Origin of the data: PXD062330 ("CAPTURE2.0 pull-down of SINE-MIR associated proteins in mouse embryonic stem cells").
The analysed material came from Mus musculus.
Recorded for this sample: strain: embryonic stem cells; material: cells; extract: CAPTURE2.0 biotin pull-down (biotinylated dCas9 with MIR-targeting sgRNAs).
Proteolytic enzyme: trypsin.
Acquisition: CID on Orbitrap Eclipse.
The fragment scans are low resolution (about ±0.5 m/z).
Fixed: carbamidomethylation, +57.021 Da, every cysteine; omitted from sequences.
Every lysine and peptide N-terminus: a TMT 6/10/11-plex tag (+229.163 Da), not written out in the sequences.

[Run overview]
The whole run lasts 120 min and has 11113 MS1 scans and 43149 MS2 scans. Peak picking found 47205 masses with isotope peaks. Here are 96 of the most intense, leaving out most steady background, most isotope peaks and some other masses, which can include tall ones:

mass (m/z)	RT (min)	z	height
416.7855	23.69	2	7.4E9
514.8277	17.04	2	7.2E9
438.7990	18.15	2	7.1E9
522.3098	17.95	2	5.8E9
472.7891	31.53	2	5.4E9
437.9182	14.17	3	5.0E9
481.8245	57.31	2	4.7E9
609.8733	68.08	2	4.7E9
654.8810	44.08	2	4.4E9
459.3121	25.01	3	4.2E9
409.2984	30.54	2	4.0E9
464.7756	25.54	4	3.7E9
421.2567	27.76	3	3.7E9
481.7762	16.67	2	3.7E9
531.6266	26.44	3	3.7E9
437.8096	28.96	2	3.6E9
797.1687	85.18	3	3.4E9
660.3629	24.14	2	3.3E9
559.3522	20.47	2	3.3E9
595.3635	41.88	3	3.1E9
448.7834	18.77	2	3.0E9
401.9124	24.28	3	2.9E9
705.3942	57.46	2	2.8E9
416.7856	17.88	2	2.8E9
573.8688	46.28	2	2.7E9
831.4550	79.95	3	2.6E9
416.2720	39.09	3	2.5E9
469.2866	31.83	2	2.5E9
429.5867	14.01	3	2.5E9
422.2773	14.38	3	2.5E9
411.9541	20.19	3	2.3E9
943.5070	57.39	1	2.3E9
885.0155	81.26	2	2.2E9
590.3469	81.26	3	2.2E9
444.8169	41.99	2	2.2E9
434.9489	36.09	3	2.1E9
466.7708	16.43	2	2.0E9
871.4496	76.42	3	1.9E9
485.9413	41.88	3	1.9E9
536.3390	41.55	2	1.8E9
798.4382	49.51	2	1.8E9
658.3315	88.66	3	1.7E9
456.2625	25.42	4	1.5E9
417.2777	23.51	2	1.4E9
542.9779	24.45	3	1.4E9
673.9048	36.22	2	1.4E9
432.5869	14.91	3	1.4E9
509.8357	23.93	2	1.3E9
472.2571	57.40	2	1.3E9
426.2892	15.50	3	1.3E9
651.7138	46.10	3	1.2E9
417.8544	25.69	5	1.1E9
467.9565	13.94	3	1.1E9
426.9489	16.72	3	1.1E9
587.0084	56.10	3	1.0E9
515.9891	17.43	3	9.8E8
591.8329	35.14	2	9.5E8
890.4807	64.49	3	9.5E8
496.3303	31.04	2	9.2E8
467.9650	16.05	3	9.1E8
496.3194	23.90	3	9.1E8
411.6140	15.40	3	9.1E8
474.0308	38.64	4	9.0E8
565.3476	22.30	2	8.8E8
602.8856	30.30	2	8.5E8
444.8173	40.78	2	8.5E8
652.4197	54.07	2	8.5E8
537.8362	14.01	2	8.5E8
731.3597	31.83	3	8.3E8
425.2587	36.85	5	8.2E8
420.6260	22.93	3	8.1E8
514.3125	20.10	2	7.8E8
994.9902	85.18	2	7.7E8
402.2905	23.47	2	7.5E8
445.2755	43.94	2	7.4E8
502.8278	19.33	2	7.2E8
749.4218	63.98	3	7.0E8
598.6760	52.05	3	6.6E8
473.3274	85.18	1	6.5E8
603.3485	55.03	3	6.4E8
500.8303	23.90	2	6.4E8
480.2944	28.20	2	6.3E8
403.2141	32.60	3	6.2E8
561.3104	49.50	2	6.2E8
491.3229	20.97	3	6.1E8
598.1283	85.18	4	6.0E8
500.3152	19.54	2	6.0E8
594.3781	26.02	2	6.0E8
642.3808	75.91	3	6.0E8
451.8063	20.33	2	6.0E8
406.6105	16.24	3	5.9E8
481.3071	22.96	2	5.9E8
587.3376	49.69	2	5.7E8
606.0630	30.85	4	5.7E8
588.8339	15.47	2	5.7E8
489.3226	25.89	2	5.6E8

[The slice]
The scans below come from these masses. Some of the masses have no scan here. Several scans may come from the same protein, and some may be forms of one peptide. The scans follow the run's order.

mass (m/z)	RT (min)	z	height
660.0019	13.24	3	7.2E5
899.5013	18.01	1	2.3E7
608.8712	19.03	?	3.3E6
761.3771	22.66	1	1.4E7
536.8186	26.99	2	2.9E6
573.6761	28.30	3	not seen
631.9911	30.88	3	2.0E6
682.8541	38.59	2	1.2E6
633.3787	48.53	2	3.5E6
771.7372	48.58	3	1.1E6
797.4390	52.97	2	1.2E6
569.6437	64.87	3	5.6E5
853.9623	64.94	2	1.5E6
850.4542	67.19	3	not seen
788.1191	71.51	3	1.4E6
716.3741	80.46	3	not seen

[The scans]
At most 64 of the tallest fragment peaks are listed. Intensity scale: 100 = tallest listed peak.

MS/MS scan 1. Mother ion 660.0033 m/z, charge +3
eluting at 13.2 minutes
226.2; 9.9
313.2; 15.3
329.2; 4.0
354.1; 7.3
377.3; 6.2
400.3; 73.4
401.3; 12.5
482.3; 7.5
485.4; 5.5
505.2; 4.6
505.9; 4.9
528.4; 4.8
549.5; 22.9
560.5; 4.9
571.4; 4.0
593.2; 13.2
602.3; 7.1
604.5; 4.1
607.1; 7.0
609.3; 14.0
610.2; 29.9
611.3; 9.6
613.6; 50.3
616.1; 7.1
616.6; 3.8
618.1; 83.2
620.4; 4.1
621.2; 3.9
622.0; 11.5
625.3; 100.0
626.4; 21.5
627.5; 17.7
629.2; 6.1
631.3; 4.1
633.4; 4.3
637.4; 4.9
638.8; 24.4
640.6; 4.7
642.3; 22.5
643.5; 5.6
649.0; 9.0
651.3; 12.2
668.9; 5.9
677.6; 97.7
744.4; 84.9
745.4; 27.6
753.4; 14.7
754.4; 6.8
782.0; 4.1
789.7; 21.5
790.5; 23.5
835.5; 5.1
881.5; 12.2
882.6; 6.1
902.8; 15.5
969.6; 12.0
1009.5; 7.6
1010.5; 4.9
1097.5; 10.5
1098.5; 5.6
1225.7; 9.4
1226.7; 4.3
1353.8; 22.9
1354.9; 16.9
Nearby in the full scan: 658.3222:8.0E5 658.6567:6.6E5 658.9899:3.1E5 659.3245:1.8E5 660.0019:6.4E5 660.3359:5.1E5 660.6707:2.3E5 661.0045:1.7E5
Suggested sequence: EEQQPQQQQPQPQR, 99%
Protein: Double-strand-break repair protein rad21 homolog (Rad21, Q61550)
Matched peaks: 400.3 y3; 528.4 y4; 625.3 y5; 313.2 y5^2+; 753.4 y6; 377.3 y6^2+; 881.5 y7; 1009.5 y8; 505.2 y8^2+; 618.1 y10^2+; 744.4 b4; 969.6 b6; 1097.5 b7; 549.5 b7^2+; 1225.7 b8; 613.6 b8^2+; 1353.8 b9; 677.6 b9^2+; 902.8 b13^2+; 604.5 b8-18^2+; 401.3 y3 isotope; 626.4 y5 isotope; 745.4 b4 isotope; 754.4 y6 isotope; 882.6 y7 isotope; 1010.5 y8 isotope; 1098.5 b7 isotope; 1226.7 b8 isotope; 1354.9 b9 isotope

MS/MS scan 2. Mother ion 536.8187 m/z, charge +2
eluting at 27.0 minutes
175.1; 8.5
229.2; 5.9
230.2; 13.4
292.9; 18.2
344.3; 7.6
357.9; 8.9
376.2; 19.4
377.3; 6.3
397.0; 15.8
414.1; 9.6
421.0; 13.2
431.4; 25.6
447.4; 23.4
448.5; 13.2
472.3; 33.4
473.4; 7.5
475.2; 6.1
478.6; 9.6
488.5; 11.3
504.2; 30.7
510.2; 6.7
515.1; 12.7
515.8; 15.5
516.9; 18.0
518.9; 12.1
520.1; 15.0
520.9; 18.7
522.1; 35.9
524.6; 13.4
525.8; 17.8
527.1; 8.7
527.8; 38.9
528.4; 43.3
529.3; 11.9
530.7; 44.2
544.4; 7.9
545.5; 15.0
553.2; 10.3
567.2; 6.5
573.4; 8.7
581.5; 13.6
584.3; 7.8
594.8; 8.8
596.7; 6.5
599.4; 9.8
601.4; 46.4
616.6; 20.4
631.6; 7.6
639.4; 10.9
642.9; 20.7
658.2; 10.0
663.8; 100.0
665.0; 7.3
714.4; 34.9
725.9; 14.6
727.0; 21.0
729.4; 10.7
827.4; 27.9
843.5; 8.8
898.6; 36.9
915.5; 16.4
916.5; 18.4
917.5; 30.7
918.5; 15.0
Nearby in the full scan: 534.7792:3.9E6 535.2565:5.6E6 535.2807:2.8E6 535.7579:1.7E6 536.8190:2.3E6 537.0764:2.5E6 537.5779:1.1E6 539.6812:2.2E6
Suggested sequence: NQELLAR, 95%
Protein: Mitotic spindle assembly checkpoint protein MAD1 (Mad1l1, Q9WTX8)
Matched peaks: 175.1 y1; 729.4 y6; 344.3 b1; 714.4 b4; 827.4 b5; 898.6 b6; 229.2 y2-17; 573.4 a3; 472.3 y4 or b2; 601.4 y5 or b3; 527.8 precursor-18^2+

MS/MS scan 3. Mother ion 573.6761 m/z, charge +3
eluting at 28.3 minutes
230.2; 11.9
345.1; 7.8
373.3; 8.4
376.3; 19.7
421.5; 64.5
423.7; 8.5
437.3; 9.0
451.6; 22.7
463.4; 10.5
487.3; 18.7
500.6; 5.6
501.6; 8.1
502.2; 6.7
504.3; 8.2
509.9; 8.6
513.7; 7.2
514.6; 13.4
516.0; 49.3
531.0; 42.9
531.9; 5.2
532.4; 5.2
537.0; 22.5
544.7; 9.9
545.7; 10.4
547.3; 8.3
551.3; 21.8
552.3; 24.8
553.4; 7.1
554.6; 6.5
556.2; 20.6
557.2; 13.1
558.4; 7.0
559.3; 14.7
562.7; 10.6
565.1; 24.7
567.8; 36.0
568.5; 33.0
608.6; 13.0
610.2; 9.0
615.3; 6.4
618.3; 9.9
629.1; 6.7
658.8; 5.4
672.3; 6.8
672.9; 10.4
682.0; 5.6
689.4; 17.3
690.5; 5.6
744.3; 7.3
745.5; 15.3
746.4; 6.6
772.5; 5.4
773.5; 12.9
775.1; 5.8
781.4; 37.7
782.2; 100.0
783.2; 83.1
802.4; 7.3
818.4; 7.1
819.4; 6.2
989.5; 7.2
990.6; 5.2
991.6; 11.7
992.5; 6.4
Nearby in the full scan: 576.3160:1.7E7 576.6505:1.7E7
Suggested sequence: KWQEANQK, 99%
Protein: Mitotic spindle assembly checkpoint protein MAD1 (Mad1l1, Q9WTX8)
Matched peaks: 376.3 y1; 504.3 y2; 618.3 y3; 689.4 y4; 818.4 y5; 773.5 b2; 451.6 b3^2+; 516.0 b4^2+; 551.3 b5^2+; 608.6 b6^2+; 487.3 y2-17; 559.3 a1; 745.5 a2; 567.8 precursor-18^3+; 690.5 y4 isotope

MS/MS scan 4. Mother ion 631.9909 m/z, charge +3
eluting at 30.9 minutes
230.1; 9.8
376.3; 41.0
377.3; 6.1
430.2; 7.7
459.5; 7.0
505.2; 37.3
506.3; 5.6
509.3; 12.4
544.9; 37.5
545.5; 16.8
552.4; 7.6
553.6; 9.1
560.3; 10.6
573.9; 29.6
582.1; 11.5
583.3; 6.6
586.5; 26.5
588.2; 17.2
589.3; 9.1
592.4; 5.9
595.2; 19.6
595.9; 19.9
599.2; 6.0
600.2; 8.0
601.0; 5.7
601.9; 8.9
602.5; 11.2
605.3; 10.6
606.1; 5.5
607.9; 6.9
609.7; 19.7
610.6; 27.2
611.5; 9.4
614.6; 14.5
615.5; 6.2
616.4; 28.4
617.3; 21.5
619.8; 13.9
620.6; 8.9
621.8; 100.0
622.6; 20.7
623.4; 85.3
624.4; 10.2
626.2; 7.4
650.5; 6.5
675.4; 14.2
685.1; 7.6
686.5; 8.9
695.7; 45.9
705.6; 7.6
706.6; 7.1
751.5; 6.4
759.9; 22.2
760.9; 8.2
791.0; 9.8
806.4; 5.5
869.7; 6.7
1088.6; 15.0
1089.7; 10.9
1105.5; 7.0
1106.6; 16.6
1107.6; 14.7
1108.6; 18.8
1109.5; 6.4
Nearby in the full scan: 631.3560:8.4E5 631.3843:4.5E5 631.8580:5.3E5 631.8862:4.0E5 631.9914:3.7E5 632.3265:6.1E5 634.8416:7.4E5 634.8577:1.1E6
Suggested sequence: QLQECEATAEEK, 99%
Protein: Mitotic spindle assembly checkpoint protein MAD1 (Mad1l1, Q9WTX8)
Matched peaks: 376.3 y1; 505.2 y2; 705.6 y4; 806.4 y5; 509.3 b6^2+; 1088.6 b7; 544.9 b7^2+; 595.2 b8^2+; 695.7 b10^2+; 616.4 y3-18; 586.5 b8-18^2+; 621.8 b9-18^2+; 686.5 b10-18^2+; 759.9 b11^2+ or y11-18^2+; 626.2 precursor-18^3+; 377.3 y1 isotope; 506.3 y2 isotope; 1089.7 b7 isotope

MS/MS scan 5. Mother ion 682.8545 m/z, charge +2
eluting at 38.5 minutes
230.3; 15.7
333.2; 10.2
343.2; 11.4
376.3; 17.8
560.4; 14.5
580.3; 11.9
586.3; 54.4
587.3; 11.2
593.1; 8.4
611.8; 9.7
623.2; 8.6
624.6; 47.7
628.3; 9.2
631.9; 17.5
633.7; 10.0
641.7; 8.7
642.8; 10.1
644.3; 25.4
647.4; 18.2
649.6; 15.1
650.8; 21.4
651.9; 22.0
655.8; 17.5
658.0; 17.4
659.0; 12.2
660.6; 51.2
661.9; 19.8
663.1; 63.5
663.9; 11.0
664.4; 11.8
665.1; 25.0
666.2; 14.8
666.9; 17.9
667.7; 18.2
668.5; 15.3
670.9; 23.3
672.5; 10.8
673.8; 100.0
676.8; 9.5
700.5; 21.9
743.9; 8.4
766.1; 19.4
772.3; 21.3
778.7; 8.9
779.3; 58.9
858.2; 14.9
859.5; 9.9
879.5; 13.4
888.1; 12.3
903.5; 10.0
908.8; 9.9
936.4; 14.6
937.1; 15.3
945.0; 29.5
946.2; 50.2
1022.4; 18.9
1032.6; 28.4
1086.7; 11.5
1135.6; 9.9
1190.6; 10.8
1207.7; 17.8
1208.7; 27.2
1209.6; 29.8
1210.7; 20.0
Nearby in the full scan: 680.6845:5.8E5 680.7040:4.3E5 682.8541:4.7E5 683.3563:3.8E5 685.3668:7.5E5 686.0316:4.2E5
Suggested sequence: LQDSVMEASR, 99%
Protein: Double-strand-break repair protein rad21 homolog (Rad21, Q61550)
Matched peaks: 333.2 y3; 593.1 y5; 779.3 y7; 1022.4 y9; 343.2 b1; 586.3 b3; 903.5 b6; 1032.6 b7; 1190.6 b9; 673.8 precursor-18^2+; 587.3 b3 isotope

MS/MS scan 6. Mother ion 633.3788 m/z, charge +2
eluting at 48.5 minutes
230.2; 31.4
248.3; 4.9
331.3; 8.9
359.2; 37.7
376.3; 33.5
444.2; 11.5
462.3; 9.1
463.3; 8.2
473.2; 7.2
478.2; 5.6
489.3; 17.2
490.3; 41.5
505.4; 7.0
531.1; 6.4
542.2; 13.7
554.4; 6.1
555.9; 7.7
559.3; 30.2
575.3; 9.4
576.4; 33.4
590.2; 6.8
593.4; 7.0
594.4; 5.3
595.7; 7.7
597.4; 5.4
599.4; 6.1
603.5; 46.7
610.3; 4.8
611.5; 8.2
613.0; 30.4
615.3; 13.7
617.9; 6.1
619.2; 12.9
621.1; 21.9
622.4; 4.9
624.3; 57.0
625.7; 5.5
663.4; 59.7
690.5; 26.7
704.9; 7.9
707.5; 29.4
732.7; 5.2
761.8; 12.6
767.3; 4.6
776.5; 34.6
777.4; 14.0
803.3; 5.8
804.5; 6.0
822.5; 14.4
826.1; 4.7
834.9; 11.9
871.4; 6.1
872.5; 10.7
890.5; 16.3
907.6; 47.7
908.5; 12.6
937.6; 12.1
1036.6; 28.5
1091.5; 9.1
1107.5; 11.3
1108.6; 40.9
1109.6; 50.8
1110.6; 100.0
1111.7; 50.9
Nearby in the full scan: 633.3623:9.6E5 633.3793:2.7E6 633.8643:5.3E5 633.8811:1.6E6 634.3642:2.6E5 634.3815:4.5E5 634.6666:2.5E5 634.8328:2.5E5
Suggested sequence: EMISSLK, 99%
Protein: Mitotic spindle assembly checkpoint protein MAD1 (Mad1l1, Q9WTX8)
Matched peaks: 376.3 y1; 489.3 y2; 576.4 y3; 663.4 y4; 776.5 y5; 907.6 y6; 359.2 b1; 490.3 b2; 603.5 b3; 890.5 b6; 473.2 b2-17; 872.5 b6-18; 331.3 a1; 462.3 a2; 575.3 a3; 624.3 precursor-18^2+; 908.5 y6 isotope

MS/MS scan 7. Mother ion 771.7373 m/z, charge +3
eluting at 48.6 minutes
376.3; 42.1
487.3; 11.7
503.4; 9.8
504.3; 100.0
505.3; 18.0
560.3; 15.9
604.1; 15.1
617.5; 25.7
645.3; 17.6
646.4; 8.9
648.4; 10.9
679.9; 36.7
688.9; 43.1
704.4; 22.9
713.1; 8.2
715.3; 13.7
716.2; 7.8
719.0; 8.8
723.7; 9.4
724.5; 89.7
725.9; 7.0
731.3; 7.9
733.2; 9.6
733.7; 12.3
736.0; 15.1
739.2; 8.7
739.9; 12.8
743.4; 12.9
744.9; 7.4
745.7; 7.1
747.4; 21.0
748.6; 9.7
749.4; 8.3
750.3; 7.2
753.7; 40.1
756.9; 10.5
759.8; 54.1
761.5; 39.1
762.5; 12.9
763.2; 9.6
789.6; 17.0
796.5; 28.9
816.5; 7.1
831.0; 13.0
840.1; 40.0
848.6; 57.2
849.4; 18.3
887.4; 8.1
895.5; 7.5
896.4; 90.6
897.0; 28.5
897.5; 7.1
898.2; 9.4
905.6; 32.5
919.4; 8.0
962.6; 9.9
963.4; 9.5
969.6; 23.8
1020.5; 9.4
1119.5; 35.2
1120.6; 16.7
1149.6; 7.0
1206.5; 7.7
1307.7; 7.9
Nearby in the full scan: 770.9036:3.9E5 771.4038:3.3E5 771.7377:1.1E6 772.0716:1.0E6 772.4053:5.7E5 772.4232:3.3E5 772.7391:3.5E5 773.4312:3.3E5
Suggested sequence: MEGTSGLDVSTSASGSLQK, 99%
Protein: Mitotic spindle assembly checkpoint protein MAD1 (Mad1l1, Q9WTX8)
Matched peaks: 376.3 y1; 504.3 y2; 617.5 y3; 704.4 y4; 761.5 y5; 848.6 y6; 648.4 b4; 1020.5 b8; 1119.5 b9; 560.3 b9^2+; 1206.5 b10; 604.1 b10^2+; 1307.7 b11; 733.7 b13^2+; 905.6 b17^2+; 969.6 b18^2+; 487.3 y2-17; 887.4 b7-18; 688.9 b12-18^2+; 724.5 b13-18^2+; 796.5 b15-18^2+; 840.1 b16-18^2+; 896.4 b17-18^2+; 505.3 y2 isotope; 762.5 y5 isotope; 849.4 y6 isotope; 1120.6 b9 isotope

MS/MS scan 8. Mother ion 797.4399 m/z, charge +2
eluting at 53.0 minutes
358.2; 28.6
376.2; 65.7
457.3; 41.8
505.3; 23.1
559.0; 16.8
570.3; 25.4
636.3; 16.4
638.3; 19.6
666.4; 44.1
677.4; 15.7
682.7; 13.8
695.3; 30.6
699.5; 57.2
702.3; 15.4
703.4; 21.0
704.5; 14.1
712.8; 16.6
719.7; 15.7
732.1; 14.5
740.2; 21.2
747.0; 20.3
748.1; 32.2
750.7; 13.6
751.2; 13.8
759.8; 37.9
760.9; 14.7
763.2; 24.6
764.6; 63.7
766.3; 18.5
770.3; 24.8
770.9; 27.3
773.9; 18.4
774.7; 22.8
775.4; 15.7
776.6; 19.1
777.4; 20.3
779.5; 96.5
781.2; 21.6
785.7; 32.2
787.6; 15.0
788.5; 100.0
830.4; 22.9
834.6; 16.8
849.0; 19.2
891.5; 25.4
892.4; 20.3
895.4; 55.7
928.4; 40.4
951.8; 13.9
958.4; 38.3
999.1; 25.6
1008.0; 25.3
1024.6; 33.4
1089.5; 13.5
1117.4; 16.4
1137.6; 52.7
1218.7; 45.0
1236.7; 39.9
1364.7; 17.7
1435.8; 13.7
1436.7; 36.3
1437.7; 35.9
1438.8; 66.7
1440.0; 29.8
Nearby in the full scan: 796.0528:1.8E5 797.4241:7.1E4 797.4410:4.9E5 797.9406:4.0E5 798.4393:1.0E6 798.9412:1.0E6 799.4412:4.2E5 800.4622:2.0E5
Suggested sequence: QVLEMQMEK, 99%
Protein: Mitotic spindle assembly checkpoint protein MAD1 (Mad1l1, Q9WTX8)
Matched peaks: 376.2 y1; 505.3 y2; 636.3 y3; 764.6 y4; 895.4 y5; 1024.6 y6; 1137.6 y7; 1236.7 y8; 358.2 b1; 457.3 b2; 570.3 b3; 699.5 b4; 830.4 b5; 958.4 b6; 1089.5 b7; 1218.7 b8; 788.5 precursor-18^2+

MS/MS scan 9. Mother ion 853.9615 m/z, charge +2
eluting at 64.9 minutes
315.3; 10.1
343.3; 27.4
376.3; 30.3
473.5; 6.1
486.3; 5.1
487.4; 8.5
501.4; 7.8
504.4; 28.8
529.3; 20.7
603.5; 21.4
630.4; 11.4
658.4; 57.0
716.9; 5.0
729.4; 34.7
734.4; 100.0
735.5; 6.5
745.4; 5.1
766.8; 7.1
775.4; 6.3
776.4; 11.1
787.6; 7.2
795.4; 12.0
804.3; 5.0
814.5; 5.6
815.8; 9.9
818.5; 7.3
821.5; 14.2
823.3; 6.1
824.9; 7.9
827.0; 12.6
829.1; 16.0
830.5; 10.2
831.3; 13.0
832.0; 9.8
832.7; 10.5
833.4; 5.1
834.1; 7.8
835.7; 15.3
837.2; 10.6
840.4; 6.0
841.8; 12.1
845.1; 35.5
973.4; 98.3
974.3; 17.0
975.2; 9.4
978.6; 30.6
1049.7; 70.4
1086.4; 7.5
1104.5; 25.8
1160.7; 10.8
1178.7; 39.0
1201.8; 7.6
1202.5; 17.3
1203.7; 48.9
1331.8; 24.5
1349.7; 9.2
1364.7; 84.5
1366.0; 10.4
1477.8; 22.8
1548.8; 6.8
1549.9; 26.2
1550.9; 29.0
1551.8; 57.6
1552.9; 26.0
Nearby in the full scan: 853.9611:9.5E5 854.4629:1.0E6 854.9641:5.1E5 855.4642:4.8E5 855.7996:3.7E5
Suggested sequence: LWEAEDMVQK, 99%
Protein: Mitotic spindle assembly checkpoint protein MAD1 (Mad1l1, Q9WTX8)
Matched peaks: 376.3 y1; 504.4 y2; 603.5 y3; 734.4 y4; 978.6 y6; 1049.7 y7; 1178.7 y8; 1364.7 y9; 343.3 b1; 529.3 b2; 658.4 b3; 729.4 b4; 973.4 b6; 1104.5 b7; 1203.7 b8; 1331.8 b9; 486.3 y2-18; 487.4 y2-17; 1160.7 y8-18; 840.4 b5-18; 1086.4 b7-18; 315.3 a1; 501.4 a2; 630.4 a3; 830.5 a5; 845.1 precursor-18^2+; 735.5 y4 isotope; 974.3 b6 isotope

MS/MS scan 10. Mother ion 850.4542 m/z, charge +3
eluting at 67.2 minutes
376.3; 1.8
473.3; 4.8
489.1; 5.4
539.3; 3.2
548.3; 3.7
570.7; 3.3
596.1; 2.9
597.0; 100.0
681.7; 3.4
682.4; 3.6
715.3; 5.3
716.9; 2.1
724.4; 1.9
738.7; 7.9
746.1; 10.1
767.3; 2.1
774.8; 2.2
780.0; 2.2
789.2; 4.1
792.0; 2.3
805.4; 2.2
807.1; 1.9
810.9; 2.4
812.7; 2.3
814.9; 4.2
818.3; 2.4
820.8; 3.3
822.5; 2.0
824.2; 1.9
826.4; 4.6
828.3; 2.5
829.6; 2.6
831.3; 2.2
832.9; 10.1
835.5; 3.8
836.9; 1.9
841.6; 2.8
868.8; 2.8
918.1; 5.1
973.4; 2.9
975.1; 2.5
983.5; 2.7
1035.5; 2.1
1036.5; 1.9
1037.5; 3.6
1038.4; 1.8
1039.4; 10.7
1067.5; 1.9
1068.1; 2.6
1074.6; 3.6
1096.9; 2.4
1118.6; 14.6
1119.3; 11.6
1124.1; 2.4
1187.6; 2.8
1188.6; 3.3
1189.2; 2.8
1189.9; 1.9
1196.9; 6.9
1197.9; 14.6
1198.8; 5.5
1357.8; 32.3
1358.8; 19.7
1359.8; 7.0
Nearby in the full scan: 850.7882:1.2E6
Suggested sequence: EMKETN[+0.9840]GLLTEELEGLQR, 95%
Protein: Mitotic spindle assembly checkpoint protein MAD1 (Mad1l1, Q9WTX8)
Matched peaks: 473.3 y4; 715.3 y6; 973.4 y8; 1074.6 y9; 1187.6 y10; 1357.8 y12; 597.0 b6^2+; 738.7 b9^2+; 918.1 b12^2+; 1039.4 b14^2+; 1124.1 b16^2+; 826.4 y7-18; 1358.8 y12 isotope

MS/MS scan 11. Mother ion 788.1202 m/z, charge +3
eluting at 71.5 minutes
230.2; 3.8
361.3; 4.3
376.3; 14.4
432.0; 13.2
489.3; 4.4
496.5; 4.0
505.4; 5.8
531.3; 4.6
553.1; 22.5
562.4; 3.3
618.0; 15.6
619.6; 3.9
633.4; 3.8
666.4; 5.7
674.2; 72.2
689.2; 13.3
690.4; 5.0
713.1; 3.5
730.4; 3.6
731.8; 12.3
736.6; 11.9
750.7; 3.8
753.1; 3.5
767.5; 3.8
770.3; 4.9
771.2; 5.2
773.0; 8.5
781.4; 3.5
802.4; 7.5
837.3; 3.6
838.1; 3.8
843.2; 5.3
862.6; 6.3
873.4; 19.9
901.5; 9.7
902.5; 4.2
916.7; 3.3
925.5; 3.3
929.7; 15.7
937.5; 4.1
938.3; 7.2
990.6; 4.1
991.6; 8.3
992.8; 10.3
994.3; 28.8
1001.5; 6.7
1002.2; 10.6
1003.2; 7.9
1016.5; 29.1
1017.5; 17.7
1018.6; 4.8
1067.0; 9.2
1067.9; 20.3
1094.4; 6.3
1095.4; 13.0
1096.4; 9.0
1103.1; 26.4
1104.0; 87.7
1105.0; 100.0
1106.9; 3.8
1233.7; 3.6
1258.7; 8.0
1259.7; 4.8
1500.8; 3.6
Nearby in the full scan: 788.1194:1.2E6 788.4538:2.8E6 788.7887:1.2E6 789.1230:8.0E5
Suggested sequence: MQEALVDLELEKEK, 99%
Protein: Mitotic spindle assembly checkpoint protein MAD1 (Mad1l1, Q9WTX8)
Matched peaks: 376.3 y1; 505.4 y2; 862.6 y3; 432.0 y3^2+; 991.6 y4; 496.5 y4^2+; 1105.0 y5; 1233.7 y6; 674.2 y7^2+; 731.8 y8^2+; 937.5 y12^2+; 1001.5 y13^2+; 361.3 b1; 489.3 b2; 689.2 b4; 802.4 b5; 901.5 b6; 1016.5 b7; 1258.7 b9; 1500.8 b11; 929.7 b12^2+; 994.3 b13^2+; 992.8 y13-18^2+; 873.4 y11^2+ or a6; 690.4 b4 isotope; 902.5 b6 isotope; 1017.5 b7 isotope; 1259.7 b9 isotope

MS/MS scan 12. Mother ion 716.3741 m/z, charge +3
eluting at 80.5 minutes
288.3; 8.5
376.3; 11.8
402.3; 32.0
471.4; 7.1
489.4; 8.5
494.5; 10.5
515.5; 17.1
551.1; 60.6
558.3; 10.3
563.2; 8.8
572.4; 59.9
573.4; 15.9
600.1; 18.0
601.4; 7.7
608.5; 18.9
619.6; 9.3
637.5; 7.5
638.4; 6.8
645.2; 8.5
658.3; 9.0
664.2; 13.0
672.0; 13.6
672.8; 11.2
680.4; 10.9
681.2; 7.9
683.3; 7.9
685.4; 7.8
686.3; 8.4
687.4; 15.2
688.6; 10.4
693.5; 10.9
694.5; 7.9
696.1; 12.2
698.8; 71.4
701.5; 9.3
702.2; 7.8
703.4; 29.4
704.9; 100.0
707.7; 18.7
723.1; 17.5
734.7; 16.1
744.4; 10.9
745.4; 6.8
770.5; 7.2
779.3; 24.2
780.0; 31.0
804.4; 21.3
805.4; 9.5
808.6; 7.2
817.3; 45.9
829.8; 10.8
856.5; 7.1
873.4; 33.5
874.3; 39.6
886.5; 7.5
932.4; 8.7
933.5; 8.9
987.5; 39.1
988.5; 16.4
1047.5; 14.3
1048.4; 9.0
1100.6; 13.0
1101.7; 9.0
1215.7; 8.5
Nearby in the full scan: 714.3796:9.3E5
Suggested sequence: LQSWENLDQTMGLNLR, 99%
Protein: Mitotic spindle assembly checkpoint protein MAD1 (Mad1l1, Q9WTX8)
Matched peaks: 288.3 y2; 402.3 y3; 572.4 y5; 703.4 y6; 804.4 y7; 932.4 y8; 1047.5 y9; 702.2 y12^2+; 471.4 b2; 558.3 b3; 744.4 b4; 987.5 b6; 1100.6 b7; 1215.7 b8; 608.5 b8^2+; 723.1 b10^2+; 817.3 b12^2+; 685.4 y6-18; 693.5 y12-18^2+; 856.5 b5-17; 515.5 y4 or y9-18^2+; 873.4 b13^2+ or b5; 573.4 y5 isotope; 745.4 b4 isotope; 805.4 y7 isotope; 988.5 b6 isotope; 1048.4 y9 isotope; 1101.7 b7 isotope

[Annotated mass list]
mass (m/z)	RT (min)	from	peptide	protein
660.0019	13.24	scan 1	EEQQPQQQQPQPQR	Rad21
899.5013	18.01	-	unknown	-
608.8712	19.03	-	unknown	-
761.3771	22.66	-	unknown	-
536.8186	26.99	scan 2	NQELLAR	Mad1l1
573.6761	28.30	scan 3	KWQEANQK	Mad1l1
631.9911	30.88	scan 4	QLQECEATAEEK	Mad1l1
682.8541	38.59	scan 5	LQDSVMEASR	Rad21
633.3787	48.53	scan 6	EMISSLK	Mad1l1
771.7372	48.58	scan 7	MEGTSGLDVSTSASGSLQK	Mad1l1
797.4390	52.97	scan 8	QVLEMQMEK	Mad1l1
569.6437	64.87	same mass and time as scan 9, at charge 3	LWEAEDMVQK	Mad1l1
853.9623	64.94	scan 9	LWEAEDMVQK	Mad1l1
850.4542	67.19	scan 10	EMKETN[+0.9840]GLLTEELEGLQR	Mad1l1
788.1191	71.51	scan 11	MQEALVDLELEKEK	Mad1l1
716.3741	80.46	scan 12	LQSWENLDQTMGLNLR	Mad1l1

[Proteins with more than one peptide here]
- Scans 1 and 5: 2 peptides of Double-strand-break repair protein rad21 homolog (Rad21, Q61550). These scans cover residues 428-441 and 455-464 of its 635 residues.
- Scans 2, 3, 4, 6, 7, 8, 9, 10, 11 and 12: 10 peptides of Mitotic spindle assembly checkpoint protein MAD1 (Mad1l1, Q9WTX8). These scans cover residues 25-43, 103-109, 112-123, 157-163, 200-207, 271-288, 296-309, 314-329, 435-444 and 520-528 of its 717 residues.